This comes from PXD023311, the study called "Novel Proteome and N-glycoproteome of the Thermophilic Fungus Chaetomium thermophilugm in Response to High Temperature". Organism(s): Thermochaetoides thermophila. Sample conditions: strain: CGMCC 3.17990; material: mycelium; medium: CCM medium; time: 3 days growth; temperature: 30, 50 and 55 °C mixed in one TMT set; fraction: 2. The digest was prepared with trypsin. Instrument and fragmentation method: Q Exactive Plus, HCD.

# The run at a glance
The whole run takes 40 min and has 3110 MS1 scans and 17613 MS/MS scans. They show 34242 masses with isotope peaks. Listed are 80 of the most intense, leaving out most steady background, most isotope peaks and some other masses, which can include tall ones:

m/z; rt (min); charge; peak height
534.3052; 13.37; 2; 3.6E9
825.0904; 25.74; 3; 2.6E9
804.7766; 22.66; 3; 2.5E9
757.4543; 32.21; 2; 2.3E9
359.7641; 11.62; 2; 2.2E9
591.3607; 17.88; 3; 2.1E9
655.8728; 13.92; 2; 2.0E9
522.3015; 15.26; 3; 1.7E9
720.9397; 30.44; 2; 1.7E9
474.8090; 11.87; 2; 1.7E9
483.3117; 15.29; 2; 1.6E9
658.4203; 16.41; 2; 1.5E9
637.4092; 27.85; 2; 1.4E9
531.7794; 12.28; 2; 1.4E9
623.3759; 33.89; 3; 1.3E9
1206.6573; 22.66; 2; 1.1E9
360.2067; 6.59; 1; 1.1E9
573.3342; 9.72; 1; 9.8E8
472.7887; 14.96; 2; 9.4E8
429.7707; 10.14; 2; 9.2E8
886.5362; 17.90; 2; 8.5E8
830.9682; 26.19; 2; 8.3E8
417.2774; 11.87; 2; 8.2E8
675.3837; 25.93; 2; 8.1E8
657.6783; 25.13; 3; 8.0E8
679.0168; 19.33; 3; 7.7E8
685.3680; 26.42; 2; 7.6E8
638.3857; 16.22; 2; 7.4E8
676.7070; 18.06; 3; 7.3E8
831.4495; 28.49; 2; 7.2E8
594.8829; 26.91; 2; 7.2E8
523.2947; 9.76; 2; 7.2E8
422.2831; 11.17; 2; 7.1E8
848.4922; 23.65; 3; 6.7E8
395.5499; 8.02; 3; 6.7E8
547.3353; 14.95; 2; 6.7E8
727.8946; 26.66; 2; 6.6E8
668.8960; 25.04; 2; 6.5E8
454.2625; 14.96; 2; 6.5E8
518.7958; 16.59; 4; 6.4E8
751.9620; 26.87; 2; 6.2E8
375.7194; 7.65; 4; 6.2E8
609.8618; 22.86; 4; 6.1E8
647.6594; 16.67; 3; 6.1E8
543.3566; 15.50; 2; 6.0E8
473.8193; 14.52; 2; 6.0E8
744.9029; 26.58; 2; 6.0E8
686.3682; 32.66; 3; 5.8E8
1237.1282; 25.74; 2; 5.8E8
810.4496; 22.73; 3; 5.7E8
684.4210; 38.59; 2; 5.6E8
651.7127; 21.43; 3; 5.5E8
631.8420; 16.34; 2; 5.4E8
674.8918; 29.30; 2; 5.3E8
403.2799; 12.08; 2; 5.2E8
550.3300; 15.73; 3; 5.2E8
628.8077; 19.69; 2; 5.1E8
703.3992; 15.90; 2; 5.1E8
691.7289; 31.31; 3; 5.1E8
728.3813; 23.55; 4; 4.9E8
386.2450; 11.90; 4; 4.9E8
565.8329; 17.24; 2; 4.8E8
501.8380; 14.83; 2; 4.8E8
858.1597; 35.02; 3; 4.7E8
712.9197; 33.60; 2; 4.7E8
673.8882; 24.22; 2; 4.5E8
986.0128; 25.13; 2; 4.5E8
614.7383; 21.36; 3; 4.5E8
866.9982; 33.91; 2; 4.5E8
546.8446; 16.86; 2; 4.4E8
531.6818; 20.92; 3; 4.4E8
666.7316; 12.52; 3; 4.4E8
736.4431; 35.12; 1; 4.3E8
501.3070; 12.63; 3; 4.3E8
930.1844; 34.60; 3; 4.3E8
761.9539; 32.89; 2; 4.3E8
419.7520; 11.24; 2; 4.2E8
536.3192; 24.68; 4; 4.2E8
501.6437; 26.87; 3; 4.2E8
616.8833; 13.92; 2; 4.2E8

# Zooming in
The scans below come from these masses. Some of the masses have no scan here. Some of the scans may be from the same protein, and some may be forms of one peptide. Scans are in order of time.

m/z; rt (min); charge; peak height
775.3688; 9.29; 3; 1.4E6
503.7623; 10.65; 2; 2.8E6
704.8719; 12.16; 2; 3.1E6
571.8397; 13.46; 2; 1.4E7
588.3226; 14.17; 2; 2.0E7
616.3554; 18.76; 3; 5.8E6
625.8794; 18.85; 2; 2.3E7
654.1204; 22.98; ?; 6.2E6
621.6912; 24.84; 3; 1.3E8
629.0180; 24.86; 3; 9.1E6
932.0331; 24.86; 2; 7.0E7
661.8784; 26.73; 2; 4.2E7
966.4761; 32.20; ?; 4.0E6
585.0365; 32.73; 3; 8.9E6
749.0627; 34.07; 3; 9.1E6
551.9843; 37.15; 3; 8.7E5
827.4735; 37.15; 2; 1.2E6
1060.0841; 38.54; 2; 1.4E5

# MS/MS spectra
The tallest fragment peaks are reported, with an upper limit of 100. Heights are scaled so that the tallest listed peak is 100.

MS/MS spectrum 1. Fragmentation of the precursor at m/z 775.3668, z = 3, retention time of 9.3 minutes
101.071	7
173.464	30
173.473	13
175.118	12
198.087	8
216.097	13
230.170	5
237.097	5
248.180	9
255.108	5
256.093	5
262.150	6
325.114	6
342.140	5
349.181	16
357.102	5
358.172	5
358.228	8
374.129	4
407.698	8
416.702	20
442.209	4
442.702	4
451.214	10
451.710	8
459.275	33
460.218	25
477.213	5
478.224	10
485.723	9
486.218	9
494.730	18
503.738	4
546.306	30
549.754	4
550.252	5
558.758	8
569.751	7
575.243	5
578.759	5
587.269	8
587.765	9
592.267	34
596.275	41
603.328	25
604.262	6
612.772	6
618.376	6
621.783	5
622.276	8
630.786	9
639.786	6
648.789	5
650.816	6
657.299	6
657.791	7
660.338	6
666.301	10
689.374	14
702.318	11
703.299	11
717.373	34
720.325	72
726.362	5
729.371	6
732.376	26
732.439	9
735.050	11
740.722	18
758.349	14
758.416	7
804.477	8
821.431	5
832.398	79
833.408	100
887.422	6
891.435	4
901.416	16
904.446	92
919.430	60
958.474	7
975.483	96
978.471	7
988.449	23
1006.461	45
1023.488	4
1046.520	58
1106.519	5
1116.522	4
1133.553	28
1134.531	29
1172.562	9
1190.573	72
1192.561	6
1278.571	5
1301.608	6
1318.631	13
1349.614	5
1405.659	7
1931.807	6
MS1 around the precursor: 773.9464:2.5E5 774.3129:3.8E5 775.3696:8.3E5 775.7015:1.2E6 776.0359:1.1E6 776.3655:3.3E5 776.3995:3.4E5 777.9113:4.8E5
Labelled peaks:
  175.12 y1 +R
  262.15 y2 +S
  349.18 y3 +S
  478.22 y4 +E
  592.27 y5 +N
  720.33 y6 +Q
  833.41 y7 +I
  904.45 y8 +A
  975.48 y9 +A
  1046.52 y10 +A
  1133.55 y11 +S
  1190.57 y12 +G
  1318.63 y13 +Q
  1405.66 y14 +S
  358.23 b2 +[+229.1629]-GA
  459.28 b3 +T
  546.31 b4 +S
  603.33 b5 +G
  717.37 b6 +N
  832.40 b7 +D
  919.43 b8 +S
  1006.46 b9 +S
  1278.57 b12 +QGS
  1349.61 b13 +A
  460.22 y4-H2O
  575.24 y5-NH3
  702.32 y6-H2O
  703.30 y6-NH3
  887.42 y8-NH3
  1172.56 y12-H2O
  1301.61 y13-NH3
  650.82 y13-H2O^2+
  901.42 b8-H2O
  988.45 b9-H2O
  689.37 a6
  891.44 a8
  978.47 a9
  198.09 int. SQ-H2O
  216.10 int. SQ
  374.13 int. SGND
  101.07 imm(Q)
  230.17 whole tag
Peptide: [+229.1629]-GATSGNDSSQGSAAAIQNESSR
Estimated confidence: 99%
From: Kinase (CTHT_0007120, G0RYL5, Chaetomium thermophilum)

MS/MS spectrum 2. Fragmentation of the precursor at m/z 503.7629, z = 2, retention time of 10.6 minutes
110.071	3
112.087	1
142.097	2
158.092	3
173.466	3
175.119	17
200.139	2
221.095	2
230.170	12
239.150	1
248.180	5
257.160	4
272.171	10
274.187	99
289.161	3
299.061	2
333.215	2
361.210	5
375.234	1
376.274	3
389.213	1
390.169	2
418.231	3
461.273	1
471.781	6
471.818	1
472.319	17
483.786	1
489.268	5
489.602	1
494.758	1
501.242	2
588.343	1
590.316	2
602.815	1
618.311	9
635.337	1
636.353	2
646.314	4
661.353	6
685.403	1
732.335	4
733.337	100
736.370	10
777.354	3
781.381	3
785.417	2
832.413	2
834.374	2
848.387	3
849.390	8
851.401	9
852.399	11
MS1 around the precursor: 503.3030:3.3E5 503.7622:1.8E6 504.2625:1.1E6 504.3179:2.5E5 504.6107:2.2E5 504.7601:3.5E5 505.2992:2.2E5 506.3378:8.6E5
Labelled peaks:
  175.12 y1 +R
  274.19 y2 +V
  389.21 y3 +D
  646.31 y6 +GAE
  361.21 b1 +[+229.1629]-M
  418.23 b2 +G
  489.27 b3 +A
  618.31 b4 +E
  733.34 b5 +D
  832.41 b6 +V
  158.09 y1-NH3
  257.16 y2-NH3
  333.22 a1
  461.27 a3
  590.32 a4
  494.76 precursor-H2O^2+
  112.09 imm(R-NH3)
  230.17 whole tag
Peptide: [+229.1629]-MGAEDVR
Estimated confidence: 98%
From: Tryptophan synthase (CTHT_0000630, G0RYU7, Chaetomium thermophilum)

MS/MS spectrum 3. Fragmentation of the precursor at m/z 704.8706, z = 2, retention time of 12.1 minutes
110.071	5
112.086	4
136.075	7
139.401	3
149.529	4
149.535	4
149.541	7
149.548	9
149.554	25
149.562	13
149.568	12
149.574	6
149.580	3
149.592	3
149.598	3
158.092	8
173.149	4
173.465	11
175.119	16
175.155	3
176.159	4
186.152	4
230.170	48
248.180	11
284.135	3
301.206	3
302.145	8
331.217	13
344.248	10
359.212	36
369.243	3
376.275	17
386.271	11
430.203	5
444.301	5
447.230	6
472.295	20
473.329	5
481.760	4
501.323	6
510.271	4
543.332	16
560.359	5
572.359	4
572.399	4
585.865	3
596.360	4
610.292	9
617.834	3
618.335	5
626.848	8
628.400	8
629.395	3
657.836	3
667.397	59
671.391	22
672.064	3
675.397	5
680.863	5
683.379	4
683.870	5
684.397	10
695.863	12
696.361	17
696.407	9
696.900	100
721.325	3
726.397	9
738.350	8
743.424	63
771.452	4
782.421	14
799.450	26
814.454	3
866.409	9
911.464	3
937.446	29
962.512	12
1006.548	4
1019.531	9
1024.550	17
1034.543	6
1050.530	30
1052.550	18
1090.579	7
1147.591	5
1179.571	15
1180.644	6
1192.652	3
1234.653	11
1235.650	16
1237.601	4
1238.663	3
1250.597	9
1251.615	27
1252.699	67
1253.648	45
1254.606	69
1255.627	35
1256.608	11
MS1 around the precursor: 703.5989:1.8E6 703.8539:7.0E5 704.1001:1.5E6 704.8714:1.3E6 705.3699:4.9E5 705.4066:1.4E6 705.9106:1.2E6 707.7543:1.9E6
Labelled peaks:
  175.12 y1 +R
  447.23 y5
  610.29 y6 +Y
  738.35 y7 +Q
  866.41 y8 +Q
  937.45 y9 +A
  1050.53 y10 +I
  359.21 b1 +[+229.1629]-E
  472.30 b2 +I
  543.33 b3 +A
  671.39 b4 +Q
  799.45 b5 +Q
  962.51 b6 +Y
  1019.53 b7 +G
  1090.58 b8 +A
  1147.59 b9 +G
  158.09 y1-NH3
  302.15 y3-NH3
  430.20 y5-NH3
  721.33 y7-NH3
  782.42 b5-NH3
  331.22 a1
  444.30 a2
  771.45 a5
  695.86 precursor-H2O^2+
  696.36 precursor-NH3^2+
  112.09 imm(R-NH3)
  136.08 imm(Y)
  230.17 whole tag
Peptide: [+229.1629]-EIAQQYGAGSR
Estimated confidence: 99%
From: acetyl-CoA C-acetyltransferase (CTHT_0034340, G0S665, Chaetomium thermophilum)

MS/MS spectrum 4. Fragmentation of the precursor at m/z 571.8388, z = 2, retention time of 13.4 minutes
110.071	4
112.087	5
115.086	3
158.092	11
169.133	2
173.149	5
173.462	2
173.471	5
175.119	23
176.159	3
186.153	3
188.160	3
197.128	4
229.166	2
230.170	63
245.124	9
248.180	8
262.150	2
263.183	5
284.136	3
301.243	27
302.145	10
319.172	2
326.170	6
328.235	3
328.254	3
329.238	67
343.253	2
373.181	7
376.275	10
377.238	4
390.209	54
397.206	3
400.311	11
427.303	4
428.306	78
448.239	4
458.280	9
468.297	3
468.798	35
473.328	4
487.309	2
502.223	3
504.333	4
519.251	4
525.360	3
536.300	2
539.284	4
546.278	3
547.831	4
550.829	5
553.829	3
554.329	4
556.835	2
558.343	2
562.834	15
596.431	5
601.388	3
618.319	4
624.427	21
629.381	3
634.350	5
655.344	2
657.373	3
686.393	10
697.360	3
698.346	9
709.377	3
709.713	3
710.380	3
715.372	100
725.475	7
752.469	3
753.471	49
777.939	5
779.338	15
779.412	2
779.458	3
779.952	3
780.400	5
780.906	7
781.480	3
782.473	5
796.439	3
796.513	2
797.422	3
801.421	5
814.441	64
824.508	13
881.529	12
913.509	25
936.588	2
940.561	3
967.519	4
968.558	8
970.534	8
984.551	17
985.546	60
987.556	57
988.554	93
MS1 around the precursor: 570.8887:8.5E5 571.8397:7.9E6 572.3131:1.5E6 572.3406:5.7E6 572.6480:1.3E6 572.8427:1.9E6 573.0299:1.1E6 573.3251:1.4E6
Labelled peaks:
  175.12 y1 +R
  262.15 y2 +S
  319.17 y3 +G
  390.21 y4 +A
  519.25 y5 +E
  618.32 y6 +V
  715.37 y7 +P
  814.44 y8 +V
  329.24 b1 +[+229.1629]-V
  428.31 b2 +V
  525.36 b3 +P
  624.43 b4 +V
  753.47 b5 +E
  824.51 b6 +A
  881.53 b7 +G
  968.56 b8 +S
  158.09 y1-NH3
  245.12 y2-NH3
  302.15 y3-NH3
  373.18 y4-NH3
  502.22 y5-NH3
  697.36 y7-H2O
  698.35 y7-NH3
  301.24 a1
  400.31 a2
  596.43 a4
  725.48 a5
  796.51 a6
  940.56 a8
  562.83 precursor-H2O^2+
  169.13 int. VP-CO
  197.13 int. VP
  326.17 int. PVE
  397.21 int. PVEA
  112.09 imm(R-NH3)
  230.17 whole tag
Peptide: [+229.1629]-VVPVEAGSR
Estimated confidence: 99%
From: Tryptophan synthase (CTHT_0000630, G0RYU7, Chaetomium thermophilum)

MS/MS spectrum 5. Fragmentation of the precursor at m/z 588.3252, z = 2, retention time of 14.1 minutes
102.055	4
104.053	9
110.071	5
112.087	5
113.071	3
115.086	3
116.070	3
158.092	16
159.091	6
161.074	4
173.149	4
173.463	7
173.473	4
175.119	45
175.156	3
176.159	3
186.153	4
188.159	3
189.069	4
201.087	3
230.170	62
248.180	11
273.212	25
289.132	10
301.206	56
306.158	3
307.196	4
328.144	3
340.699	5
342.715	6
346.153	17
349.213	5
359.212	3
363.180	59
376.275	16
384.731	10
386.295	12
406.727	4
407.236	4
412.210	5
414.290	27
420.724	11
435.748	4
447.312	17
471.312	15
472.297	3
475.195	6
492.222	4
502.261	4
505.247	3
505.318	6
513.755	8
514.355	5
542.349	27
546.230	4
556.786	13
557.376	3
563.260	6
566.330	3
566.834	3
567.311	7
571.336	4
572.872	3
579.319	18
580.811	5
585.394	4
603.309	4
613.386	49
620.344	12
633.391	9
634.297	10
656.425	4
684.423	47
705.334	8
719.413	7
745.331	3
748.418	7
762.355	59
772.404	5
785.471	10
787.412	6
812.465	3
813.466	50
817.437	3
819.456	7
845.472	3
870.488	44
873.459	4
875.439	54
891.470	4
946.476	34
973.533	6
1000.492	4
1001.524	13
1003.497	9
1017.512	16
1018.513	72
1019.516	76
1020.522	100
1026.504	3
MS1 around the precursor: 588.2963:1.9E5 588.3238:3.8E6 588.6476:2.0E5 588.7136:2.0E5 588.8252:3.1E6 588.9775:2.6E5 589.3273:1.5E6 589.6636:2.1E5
Labelled peaks:
  175.12 y1 +R
  634.30 y5
  705.33 y6 +A
  875.44 y8 +VA
  301.21 b1 +[+229.1629]-A
  471.31 b3 +VA
  542.35 b4 +A
  1001.52 b8
  158.09 y1-NH3
  273.21 a1
  514.36 a4
  973.53 a8
  579.32 precursor-H2O^2+
  102.06 imm(E)
  112.09 imm(R-NH3)
  230.17 whole tag
Peptide: [+229.1629]-AVAAEC[+57.0215]IGR
Estimated confidence: 95%
From: Putative TATA binding protein interacting protein (CTHT_0027780, G0S784, Chaetomium thermophilum)

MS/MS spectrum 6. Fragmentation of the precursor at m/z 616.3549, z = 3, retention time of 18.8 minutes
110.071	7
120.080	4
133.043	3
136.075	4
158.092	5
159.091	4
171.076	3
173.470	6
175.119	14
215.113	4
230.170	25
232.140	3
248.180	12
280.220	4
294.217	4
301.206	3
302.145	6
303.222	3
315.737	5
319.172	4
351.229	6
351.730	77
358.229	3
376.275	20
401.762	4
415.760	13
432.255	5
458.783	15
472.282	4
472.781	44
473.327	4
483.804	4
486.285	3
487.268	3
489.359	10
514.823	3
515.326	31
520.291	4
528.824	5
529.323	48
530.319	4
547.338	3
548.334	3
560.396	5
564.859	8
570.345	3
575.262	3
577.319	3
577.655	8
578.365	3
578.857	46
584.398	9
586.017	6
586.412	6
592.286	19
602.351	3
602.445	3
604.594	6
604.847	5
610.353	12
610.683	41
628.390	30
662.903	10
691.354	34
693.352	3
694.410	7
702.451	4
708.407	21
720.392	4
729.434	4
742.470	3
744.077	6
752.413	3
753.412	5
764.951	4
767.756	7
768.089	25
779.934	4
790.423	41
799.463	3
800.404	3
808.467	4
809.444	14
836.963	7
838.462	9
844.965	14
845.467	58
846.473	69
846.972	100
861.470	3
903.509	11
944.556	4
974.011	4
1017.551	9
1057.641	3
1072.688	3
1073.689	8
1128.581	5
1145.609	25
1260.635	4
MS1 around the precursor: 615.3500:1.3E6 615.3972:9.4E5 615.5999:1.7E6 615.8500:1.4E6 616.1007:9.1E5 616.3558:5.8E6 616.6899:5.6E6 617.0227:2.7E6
Labelled peaks:
  175.12 y1 +R
  232.14 y2 +G
  319.17 y3 +S
  432.26 y4 +L
  592.29 y5 +C[+57.0215]
  691.35 y6 +V
  790.42 y7 +V
  903.51 y8 +I
  1017.55 y9 +N
  1145.61 y10 +Q
  1260.64 y11 +D
  294.22 b1^2+ +[+229.1629]-K[+229.1629]
  702.45 b2 +D
  351.73 b2^2+
  415.76 b3^2+ +Q
  944.56 b4 +N
  472.78 b4^2+
  1057.64 b5 +I
  529.32 b5^2+
  578.86 b6^2+ +V
  628.39 b7^2+ +V
  708.41 b8^2+ +C[+57.0215]
  764.95 b9^2+ +L
  808.47 b10^2+ +S
  158.09 y1-NH3
  215.11 y2-NH3
  302.15 y3-NH3
  575.26 y5-NH3
  1128.58 y10-NH3
  570.35 b6-NH3^2+
  799.46 b10-H2O^2+
  610.35 precursor-H2O^3+
  610.68 precursor-NH3^3+
  133.04 imm(C(cam))
  230.17 whole tag
Peptide: [+229.1629]-K[+229.1629]DQNIVVC[+57.0215]LSGR
Estimated confidence: 99%
From: Tryptophan synthase (CTHT_0000630, G0RYU7, Chaetomium thermophilum)

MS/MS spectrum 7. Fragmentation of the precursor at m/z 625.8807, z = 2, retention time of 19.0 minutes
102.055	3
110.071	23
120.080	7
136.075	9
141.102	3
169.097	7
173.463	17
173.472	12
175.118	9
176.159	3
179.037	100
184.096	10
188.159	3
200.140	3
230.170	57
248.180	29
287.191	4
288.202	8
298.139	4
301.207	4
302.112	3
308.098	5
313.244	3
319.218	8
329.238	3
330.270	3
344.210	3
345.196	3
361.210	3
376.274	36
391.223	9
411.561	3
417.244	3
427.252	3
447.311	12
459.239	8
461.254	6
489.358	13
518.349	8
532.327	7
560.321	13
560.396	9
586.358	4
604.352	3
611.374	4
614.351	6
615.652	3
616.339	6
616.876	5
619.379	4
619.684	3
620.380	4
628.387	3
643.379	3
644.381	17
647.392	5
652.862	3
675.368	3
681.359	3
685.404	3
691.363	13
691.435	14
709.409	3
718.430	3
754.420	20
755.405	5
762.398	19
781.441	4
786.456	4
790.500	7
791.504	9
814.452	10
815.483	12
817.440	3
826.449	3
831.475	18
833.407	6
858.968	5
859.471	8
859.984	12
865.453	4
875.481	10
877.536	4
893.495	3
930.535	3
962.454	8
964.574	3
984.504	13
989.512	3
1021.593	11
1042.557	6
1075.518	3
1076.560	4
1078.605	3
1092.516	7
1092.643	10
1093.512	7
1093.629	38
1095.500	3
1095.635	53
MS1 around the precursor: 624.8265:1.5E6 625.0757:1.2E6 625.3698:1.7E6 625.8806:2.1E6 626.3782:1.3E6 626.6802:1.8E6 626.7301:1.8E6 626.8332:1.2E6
Labelled peaks:
  376.27 y1 +K[+229.1629]
  489.36 y2 +L
  560.40 y3 +A
  691.44 y4 +M
  790.50 y5 +V
  877.54 y6 +S
  964.57 y7 +S
  287.19 b1 +[+229.1629]-G
  461.25 b3 +SS
  560.32 b4 +V
  691.36 b5 +M
  762.40 b6 +A
  875.48 b7 +L
  532.33 a4
  616.88 precursor-H2O^2+
  230.17 whole tag
Peptide: [+229.1629]-GSSVMALK[+229.1629]
Estimated confidence: 99%
From: Putative TATA binding protein interacting protein (CTHT_0027780, G0S784, Chaetomium thermophilum)

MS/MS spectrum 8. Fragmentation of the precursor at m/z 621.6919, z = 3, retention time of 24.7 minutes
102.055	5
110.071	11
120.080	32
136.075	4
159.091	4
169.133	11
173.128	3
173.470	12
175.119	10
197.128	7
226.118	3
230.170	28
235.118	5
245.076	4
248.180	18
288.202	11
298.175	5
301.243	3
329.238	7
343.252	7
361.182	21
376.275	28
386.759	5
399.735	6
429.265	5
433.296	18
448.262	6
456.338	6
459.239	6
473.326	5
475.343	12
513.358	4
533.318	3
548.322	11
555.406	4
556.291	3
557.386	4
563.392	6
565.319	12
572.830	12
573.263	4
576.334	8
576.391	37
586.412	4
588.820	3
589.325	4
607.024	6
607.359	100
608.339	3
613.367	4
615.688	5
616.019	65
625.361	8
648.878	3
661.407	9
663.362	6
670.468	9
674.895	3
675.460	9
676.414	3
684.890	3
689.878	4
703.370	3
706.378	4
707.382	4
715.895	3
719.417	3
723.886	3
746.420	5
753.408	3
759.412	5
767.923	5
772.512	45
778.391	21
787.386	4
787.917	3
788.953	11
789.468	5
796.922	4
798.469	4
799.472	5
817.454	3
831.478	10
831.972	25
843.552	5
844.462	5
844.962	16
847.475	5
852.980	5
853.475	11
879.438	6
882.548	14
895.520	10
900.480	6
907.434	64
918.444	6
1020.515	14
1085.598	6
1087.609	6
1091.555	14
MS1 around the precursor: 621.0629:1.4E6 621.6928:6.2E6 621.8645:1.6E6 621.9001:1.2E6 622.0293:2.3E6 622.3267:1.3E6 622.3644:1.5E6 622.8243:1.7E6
Labelled peaks:
  376.28 y1 +K[+229.1629]
  475.34 y2 +V
  576.39 y3 +T
  675.46 y4 +V
  772.51 y5 +P
  386.76 y5^2+
  843.55 y6 +A
  429.27 b3 +[+229.1629]-AGA
  576.33 b4 +F
  663.36 b5 +S
  778.39 b6 +D
  907.43 b7 +E
  1020.52 b8 +I
  1091.56 b9 +A
  879.44 a7
  615.69 precursor-H2O^3+
  616.02 precursor-NH3^3+
  298.18 int. PVT
  102.06 imm(E)
  120.08 imm(F)
  230.17 whole tag
Peptide: [+229.1629]-AGAFSDEIAPVTVK[+229.1629]
Estimated confidence: 99%
From: acetyl-CoA C-acetyltransferase (CTHT_0034340, G0S665, Chaetomium thermophilum)

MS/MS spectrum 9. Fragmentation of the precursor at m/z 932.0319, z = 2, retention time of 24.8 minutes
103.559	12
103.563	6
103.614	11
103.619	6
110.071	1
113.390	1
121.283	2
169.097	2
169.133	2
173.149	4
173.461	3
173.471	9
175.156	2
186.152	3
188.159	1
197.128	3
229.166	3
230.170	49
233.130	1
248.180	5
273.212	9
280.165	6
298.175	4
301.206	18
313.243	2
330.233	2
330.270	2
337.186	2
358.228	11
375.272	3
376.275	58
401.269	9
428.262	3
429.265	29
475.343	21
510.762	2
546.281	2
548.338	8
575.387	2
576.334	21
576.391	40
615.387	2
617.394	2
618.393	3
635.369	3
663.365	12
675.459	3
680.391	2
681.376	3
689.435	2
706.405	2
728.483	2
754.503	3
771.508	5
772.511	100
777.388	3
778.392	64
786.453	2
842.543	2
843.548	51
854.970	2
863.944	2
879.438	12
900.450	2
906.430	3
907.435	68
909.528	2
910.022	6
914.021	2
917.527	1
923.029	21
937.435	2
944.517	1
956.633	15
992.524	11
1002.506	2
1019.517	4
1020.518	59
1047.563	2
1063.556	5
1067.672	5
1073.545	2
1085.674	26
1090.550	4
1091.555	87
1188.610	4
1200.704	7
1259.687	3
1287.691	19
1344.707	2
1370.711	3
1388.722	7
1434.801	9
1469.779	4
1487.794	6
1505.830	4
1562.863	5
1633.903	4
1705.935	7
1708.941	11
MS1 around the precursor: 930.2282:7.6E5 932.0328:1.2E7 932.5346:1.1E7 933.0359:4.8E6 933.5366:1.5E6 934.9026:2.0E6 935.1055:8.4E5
Same neutral mass as scan 8, in a different charge state and at about the same time. Recurring here: scan 8's b8, b9, y1, y2, y3, y4, y5 and y6.
Labelled peaks:
  376.28 y1 +K[+229.1629]
  475.34 y2 +V
  576.39 y3 +T
  675.46 y4 +V
  772.51 y5 +P
  843.55 y6 +A
  956.63 y7 +I
  1085.67 y8 +E
  1200.70 y9 +D
  1434.80 y11 +FS
  1505.83 y12 +A
  1562.86 y13 +G
  301.21 b1 +[+229.1629]-A
  358.23 b2 +G
  429.27 b3 +A
  576.33 b4 +F
  663.37 b5 +S
  778.39 b6 +D
  907.44 b7 +E
  1020.52 b8 +I
  1091.56 b9 +A
  1188.61 b10 +P
  1388.72 b12 +VT
  1487.79 b13 +V
  754.50 y5-H2O
  1067.67 y8-H2O
  635.37 y10-H2O^2+
  1002.51 b8-H2O
  1073.55 b9-H2O
  1370.71 b12-H2O
  1469.78 b13-H2O
  273.21 a1
  330.23 a2
  401.27 a3
  548.34 a4
  879.44 a7
  992.52 a8
  1063.56 a9
  923.03 precursor-H2O^2+
  169.10 int. AP
  169.13 int. PV-CO
  197.13 int. PV
  280.17 int. PVT-H2O
  298.18 int. PVT
  230.17 whole tag
Peptide: [+229.1629]-AGAFSDEIAPVTVK[+229.1629]
Estimated confidence: 99%
From: acetyl-CoA C-acetyltransferase (CTHT_0034340, G0S665, Chaetomium thermophilum)

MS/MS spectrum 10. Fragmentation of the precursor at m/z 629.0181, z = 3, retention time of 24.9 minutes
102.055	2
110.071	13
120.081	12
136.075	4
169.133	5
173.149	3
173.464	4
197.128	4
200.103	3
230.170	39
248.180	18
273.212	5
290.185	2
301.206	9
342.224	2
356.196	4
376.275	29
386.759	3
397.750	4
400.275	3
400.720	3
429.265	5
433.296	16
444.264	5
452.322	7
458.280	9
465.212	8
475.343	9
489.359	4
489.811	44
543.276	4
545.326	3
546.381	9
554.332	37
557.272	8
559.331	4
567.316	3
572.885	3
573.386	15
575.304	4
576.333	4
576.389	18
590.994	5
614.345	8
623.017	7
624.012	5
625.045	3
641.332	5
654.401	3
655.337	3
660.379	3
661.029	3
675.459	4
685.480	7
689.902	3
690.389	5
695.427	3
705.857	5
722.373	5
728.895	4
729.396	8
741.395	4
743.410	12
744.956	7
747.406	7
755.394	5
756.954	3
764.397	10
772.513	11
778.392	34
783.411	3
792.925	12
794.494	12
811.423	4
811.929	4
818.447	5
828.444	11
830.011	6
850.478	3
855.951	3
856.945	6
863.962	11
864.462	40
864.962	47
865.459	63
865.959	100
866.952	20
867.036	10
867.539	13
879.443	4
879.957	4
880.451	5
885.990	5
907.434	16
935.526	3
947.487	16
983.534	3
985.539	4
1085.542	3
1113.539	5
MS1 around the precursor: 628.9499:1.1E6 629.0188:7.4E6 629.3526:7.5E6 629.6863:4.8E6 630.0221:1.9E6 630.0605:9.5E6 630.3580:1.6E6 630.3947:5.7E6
Labelled peaks: nothing assigned
Peptide: no peptide assigned

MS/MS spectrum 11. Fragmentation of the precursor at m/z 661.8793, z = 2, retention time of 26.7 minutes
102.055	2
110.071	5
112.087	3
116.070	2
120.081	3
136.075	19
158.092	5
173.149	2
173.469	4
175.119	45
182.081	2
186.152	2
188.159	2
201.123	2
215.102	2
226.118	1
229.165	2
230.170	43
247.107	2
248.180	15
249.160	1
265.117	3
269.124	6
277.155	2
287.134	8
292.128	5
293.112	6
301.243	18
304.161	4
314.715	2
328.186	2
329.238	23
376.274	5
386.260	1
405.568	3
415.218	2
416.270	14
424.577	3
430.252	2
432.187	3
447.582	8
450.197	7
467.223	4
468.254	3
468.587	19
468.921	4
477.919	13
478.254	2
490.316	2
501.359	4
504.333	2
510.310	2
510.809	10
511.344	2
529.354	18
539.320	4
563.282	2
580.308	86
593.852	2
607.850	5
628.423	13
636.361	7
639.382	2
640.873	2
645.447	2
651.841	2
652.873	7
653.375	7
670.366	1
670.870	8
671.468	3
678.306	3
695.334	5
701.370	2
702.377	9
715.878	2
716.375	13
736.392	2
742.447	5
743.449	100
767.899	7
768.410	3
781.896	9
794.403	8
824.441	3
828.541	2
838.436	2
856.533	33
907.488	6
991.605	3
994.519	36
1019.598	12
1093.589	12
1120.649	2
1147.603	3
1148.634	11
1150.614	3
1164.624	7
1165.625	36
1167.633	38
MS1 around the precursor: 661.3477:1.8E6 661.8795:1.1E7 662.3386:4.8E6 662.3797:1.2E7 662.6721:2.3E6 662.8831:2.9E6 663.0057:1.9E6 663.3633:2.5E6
Labelled peaks:
  175.12 y1 +R
  304.16 y2 +E
  467.22 y3 +Y
  580.31 y4 +L
  695.33 y5 +D
  794.40 y6 +V
  907.49 y7 +I
  994.52 y8 +S
  329.24 b1 +[+229.1629]-V
  416.27 b2 +S
  529.35 b3 +I
  628.42 b4 +V
  743.45 b5 +D
  856.53 b6 +L
  1019.60 b7 +Y
  1148.63 b8 +E
  158.09 y1-NH3
  287.13 y2-NH3
  450.20 y3-NH3
  563.28 y4-NH3
  678.31 y5-NH3
  511.34 b3-H2O
  301.24 a1
  501.36 a3
  828.54 a6
  991.61 a7
  1120.65 a8
  652.87 precursor-H2O^2+
  201.12 int. SI
  215.10 int. VD
  249.16 int. LY-CO
  265.12 int. YE-CO
  277.16 int. LY
  293.11 int. YE
  328.19 int. IVD
  415.22 int. SIVD
  102.06 imm(E)
  112.09 imm(R-NH3)
  136.08 imm(Y)
  230.17 whole tag
  653.38 precursor-H2O^2+ 13C
Peptide: [+229.1629]-VSIVDLYER
Estimated confidence: 99%
From: Putative TATA binding protein interacting protein (CTHT_0027780, G0S784, Chaetomium thermophilum)

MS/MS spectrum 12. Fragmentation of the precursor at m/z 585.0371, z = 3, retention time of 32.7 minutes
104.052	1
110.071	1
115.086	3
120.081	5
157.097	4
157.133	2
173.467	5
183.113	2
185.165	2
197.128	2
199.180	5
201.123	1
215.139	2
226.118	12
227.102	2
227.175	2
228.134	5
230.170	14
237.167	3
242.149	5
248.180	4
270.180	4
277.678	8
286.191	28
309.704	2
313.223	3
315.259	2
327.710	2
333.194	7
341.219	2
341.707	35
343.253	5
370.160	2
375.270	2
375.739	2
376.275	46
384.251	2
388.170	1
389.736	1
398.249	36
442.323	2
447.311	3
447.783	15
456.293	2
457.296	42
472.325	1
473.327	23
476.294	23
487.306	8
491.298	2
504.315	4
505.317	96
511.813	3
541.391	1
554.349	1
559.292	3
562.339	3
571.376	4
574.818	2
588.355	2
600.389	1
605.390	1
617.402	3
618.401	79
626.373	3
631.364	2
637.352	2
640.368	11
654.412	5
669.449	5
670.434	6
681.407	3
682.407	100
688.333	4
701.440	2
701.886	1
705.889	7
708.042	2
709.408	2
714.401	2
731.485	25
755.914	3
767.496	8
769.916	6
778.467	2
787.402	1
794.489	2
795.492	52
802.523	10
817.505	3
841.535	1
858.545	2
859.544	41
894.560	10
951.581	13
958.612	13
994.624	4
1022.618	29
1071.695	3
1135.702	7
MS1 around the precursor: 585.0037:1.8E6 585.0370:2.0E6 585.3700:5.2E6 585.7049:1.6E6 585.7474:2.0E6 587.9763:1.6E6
Labelled peaks:
  376.28 y1 +K[+229.1629]
  505.32 y2 +E
  618.40 y3 +I
  309.70 y3^2+
  731.49 y4 +L
  802.52 y5 +A
  859.54 y6 +G
  958.61 y7 +V
  1071.70 y8 +I
  343.25 b1 +[+229.1629]-I
  457.30 b2 +N
  554.35 b3 +P
  682.41 b4 +Q
  795.49 b5 +I
  894.56 b6 +V
  951.58 b7 +G
  1022.62 b8 +A
  1135.70 b9 +L
  487.31 y2-H2O
  600.39 y3-H2O
  841.54 y6-H2O
  778.47 b5-NH3
  315.26 a1
  654.41 a4
  767.50 a5
  994.62 a8
  157.10 int. VG
  199.18 int. LI-CO
  226.12 int. PQ
  227.18 int. LI
  228.13 int. VGA
  242.15 int. QI
  270.18 int. IVG
  341.22 int. QIV
  230.17 whole tag
Peptide: [+229.1629]-INPQIVGALIEK[+229.1629]
Estimated confidence: 99%
From: Putative TATA binding protein interacting protein (CTHT_0027780, G0S784, Chaetomium thermophilum)

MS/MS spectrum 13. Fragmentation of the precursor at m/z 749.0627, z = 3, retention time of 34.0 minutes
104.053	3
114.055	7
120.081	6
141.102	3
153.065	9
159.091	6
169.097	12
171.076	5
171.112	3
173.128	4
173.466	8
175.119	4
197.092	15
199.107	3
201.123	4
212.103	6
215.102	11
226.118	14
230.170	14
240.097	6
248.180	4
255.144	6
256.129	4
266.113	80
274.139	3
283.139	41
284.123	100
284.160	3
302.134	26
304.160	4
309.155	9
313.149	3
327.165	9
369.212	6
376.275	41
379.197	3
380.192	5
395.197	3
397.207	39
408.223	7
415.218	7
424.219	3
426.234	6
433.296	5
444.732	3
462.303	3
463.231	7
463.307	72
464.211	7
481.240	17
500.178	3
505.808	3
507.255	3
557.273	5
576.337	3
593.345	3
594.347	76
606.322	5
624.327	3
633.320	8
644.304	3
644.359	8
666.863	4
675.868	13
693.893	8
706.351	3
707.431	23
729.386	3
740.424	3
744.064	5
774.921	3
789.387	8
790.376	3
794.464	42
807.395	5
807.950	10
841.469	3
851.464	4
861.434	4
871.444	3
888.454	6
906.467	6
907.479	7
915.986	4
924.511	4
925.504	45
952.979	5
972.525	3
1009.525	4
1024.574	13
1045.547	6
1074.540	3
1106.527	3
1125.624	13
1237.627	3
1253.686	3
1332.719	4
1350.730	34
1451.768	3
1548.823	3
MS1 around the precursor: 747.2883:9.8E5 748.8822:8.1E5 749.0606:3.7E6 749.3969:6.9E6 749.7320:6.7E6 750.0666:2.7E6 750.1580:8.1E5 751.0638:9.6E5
Labelled peaks:
  376.28 y1 +K[+229.1629]
  463.31 y2 +S
  594.35 y3 +M
  707.43 y4 +L
  794.46 y5 +S
  925.50 y6 +M
  1024.57 y7 +V
  1125.62 y8 +T
  1253.69 y9 +Q
  1350.73 y10 +P
  675.87 y10^2+
  1451.77 y11 +T
  1548.82 y12 +P
  774.92 y12^2+
  915.99 y15^2+ +PAN
  972.53 y16^2+ +L
  114.06 b1 +[+42.0106]-A
  215.10 b2 +T
  302.13 b3 +S
  415.22 b4 +L
  576.34 y3-H2O
  1332.72 y10-H2O
  666.86 y10-H2O^2+
  197.09 b2-H2O
  284.12 b3-H2O
  397.21 b4-H2O
  274.14 a3
  141.10 int. PA-CO
  169.10 int. PA
  171.11 int. PT-CO
  173.13 int. SL-CO
  199.11 int. PT
  201.12 int. SL
  212.10 int. NP
  226.12 int. PQ
  283.14 int. PAN
  309.16 int. TPQ-H2O
  313.15 int. NPT
  327.17 int. TPQ
  369.21 int. SLPA
  380.19 int. PANP
  424.22 int. PTPQ
  426.23 int. PQTV
  481.24 int. PANPT
  557.27 int. PQTVM
  644.30 int. PQTVMS
  104.05 imm(M)
  230.17 whole tag
Peptide: [+42.0106]-ATSLPANPTPQTVMSLMSK[+229.1629]
Estimated confidence: 99%
From: Putative TATA binding protein interacting protein (CTHT_0027780, G0S784, Chaetomium thermophilum)

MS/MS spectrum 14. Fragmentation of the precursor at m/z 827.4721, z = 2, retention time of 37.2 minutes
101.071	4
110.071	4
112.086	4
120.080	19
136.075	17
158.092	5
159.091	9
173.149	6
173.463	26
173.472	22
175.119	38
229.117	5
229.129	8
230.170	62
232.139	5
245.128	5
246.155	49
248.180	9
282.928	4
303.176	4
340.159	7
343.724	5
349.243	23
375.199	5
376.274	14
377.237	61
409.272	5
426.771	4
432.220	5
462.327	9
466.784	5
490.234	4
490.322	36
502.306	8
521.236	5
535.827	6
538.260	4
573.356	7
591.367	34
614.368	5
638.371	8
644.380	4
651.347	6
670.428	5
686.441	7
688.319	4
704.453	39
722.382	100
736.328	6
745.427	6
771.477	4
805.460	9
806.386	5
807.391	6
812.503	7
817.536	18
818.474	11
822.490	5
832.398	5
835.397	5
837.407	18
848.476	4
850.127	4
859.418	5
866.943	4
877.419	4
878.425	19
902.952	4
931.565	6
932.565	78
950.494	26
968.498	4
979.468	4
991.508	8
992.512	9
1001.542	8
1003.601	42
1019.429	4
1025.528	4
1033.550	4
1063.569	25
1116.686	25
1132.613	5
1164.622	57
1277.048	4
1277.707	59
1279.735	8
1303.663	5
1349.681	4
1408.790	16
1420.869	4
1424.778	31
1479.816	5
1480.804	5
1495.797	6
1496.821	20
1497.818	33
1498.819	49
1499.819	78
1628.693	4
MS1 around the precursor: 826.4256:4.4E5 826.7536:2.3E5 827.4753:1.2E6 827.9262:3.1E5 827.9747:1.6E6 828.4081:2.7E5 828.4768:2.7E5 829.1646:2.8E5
Labelled peaks:
  175.12 y1 +R
  246.16 y2 +A
  375.20 y3 +E
  538.26 y4 +Y
  651.35 y5 +L
  722.38 y6 +A
  837.41 y7 +D
  950.49 y8 +L
  1063.57 y9 +L
  1164.62 y10 +T
  1277.71 y11 +I
  377.24 b1 +[+229.1629]-F
  490.32 b2 +I
  591.37 b3 +T
  704.45 b4 +L
  817.54 b5 +L
  932.57 b6 +D
  1003.60 b7 +A
  1116.69 b8 +L
  1408.79 b10 +YE
  1479.82 b11 +A
  158.09 y1-NH3
  229.13 y2-NH3
  521.24 y4-NH3
  573.36 b3-H2O
  686.44 b4-H2O
  349.24 a1
  462.33 a2
  818.47 precursor-H2O^2+
  229.12 int. LD
  112.09 imm(R-NH3)
  120.08 imm(F)
  136.08 imm(Y)
  230.17 whole tag
Peptide: [+229.1629]-FITLLDALYEAR
Estimated confidence: 99%
From: AAA+ ATPase domain-containing protein (CTHT_0045160, G0S9A8, Chaetomium thermophilum)

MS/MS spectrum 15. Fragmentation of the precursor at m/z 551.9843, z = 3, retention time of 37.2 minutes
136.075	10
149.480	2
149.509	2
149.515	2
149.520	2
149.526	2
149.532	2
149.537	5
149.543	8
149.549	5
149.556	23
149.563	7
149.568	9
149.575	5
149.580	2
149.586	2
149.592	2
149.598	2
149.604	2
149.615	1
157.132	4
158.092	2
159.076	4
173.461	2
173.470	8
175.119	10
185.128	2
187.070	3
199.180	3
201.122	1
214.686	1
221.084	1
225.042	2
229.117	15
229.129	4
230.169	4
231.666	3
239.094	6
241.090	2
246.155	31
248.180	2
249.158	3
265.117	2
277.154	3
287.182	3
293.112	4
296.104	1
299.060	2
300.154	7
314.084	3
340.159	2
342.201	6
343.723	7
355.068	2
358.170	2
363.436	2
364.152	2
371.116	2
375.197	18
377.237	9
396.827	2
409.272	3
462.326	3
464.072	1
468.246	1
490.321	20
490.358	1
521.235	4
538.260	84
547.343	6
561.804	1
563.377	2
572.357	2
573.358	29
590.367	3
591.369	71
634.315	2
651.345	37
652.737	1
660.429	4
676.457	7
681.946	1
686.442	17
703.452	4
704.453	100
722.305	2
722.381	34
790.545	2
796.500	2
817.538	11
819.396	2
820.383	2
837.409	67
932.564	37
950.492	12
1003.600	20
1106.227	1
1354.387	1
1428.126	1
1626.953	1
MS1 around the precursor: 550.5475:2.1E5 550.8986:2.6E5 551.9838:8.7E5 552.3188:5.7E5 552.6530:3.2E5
The same neutral mass as scan 14, at another charge and at about the same time. Shared peaks include that scan's y1, y2, y3, y4, y5, y6, y7 and y8.
Labelled peaks:
  175.12 y1 +R
  246.16 y2 +A
  375.20 y3 +E
  538.26 y4 +Y
  651.35 y5 +L
  722.38 y6 +A
  837.41 y7 +D
  950.49 y8 +L
  377.24 b1 +[+229.1629]-F
  490.32 b2 +I
  591.37 b3 +T
  704.45 b4 +L
  817.54 b5 +L
  932.56 b6 +D
  1003.60 b7 +A
  158.09 y1-NH3
  229.13 y2-NH3
  358.17 y3-NH3
  521.24 y4-NH3
  634.32 y5-NH3
  819.40 y7-H2O
  820.38 y7-NH3
  573.36 b3-H2O
  686.44 b4-H2O
  462.33 a2
  563.38 a3
  676.46 a4
  157.13 int. AL-CO
  159.08 int. DA-CO
  185.13 int. AL
  187.07 int. DA
  201.12 int. LD-CO
  229.12 int. LD
  249.16 int. LY-CO
  265.12 int. YE-CO
  277.15 int. LY
  293.11 int. YE
  300.15 int. LDA
  342.20 int. LLD
  364.15 int. YEA
  136.08 imm(Y)
  230.17 whole tag
Peptide: [+229.1629]-FITLLDALYEAR
Estimated confidence: 99%
From: AAA+ ATPase domain-containing protein (CTHT_0045160, G0S9A8, Chaetomium thermophilum)

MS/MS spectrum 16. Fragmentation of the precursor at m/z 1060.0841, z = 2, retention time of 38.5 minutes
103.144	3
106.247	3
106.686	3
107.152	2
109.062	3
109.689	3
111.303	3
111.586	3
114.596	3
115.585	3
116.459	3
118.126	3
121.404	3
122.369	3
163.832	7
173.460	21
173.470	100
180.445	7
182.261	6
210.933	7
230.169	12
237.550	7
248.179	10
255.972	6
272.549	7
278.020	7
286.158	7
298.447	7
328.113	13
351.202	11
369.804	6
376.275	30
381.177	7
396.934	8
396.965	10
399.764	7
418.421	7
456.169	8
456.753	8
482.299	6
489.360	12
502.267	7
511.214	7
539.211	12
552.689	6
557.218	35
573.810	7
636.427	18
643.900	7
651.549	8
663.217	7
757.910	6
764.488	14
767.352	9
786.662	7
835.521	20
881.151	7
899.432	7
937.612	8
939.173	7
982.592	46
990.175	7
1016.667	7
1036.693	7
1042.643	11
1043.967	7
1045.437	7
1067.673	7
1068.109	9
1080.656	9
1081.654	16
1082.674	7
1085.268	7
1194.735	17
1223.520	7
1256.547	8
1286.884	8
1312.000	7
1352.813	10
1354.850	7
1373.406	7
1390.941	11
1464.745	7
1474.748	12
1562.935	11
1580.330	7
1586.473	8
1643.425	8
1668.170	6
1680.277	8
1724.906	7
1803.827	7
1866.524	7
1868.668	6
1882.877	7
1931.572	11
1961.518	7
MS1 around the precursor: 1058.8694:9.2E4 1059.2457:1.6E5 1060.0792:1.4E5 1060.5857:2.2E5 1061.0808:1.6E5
Labelled peaks: nothing assigned
Peptide: unknown

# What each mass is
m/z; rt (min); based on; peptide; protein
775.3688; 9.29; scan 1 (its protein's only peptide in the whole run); [+229.1629]-GATSGNDSSQGSAAAIQNESSR; Kinase (G0RYL5) (rests on one peptide)
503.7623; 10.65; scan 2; [+229.1629]-MGAEDVR; Tryptophan synthase (G0RYU7)
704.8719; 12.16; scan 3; [+229.1629]-EIAQQYGAGSR; acetyl-CoA C-acetyltransferase (G0S665)
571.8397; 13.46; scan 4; [+229.1629]-VVPVEAGSR; Tryptophan synthase (G0RYU7)
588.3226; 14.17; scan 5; [+229.1629]-AVAAEC[+57.0215]IGR; Putative TATA binding protein interacting protein (G0S784)
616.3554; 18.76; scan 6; [+229.1629]-K[+229.1629]DQNIVVC[+57.0215]LSGR; Tryptophan synthase (G0RYU7)
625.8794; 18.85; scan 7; [+229.1629]-GSSVMALK[+229.1629]; Putative TATA binding protein interacting protein (G0S784)
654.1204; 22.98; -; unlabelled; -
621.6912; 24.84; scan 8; [+229.1629]-AGAFSDEIAPVTVK[+229.1629]; acetyl-CoA C-acetyltransferase (G0S665)
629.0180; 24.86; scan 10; unlabelled; -
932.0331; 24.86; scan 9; [+229.1629]-AGAFSDEIAPVTVK[+229.1629]; acetyl-CoA C-acetyltransferase (G0S665)
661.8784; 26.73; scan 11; [+229.1629]-VSIVDLYER; Putative TATA binding protein interacting protein (G0S784)
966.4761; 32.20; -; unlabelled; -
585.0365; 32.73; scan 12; [+229.1629]-INPQIVGALIEK[+229.1629]; Putative TATA binding protein interacting protein (G0S784)
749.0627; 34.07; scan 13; [+42.0106]-ATSLPANPTPQTVMSLMSK[+229.1629]; Putative TATA binding protein interacting protein (G0S784)
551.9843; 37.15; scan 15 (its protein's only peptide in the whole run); [+229.1629]-FITLLDALYEAR; AAA+ ATPase domain-containing protein (G0S9A8) (rests on one peptide)
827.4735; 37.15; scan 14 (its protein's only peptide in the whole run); [+229.1629]-FITLLDALYEAR; AAA+ ATPase domain-containing protein (G0S9A8) (rests on one peptide)
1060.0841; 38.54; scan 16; unlabelled; -

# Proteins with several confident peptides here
- Scans 2, 4 and 6: 3 peptides of Tryptophan synthase (CTHT_0000630, G0RYU7, Chaetomium thermophilum). These scans cover residues 435-441, 457-465 and 668-679 of its 704 residues.
- Scans 3, 8 and 9: 2 peptides of acetyl-CoA C-acetyltransferase (CTHT_0034340, G0S665, Chaetomium thermophilum). These scans cover residues 224-237 and 295-305 of its 428 residues.
- Scans 5, 7, 11, 12 and 13: 5 peptides of Putative TATA binding protein interacting protein (CTHT_0027780, G0S784, Chaetomium thermophilum). These scans cover residues 2-20, 88-99, 793-800, 1061-1069 and 1213-1221 of its 1353 residues.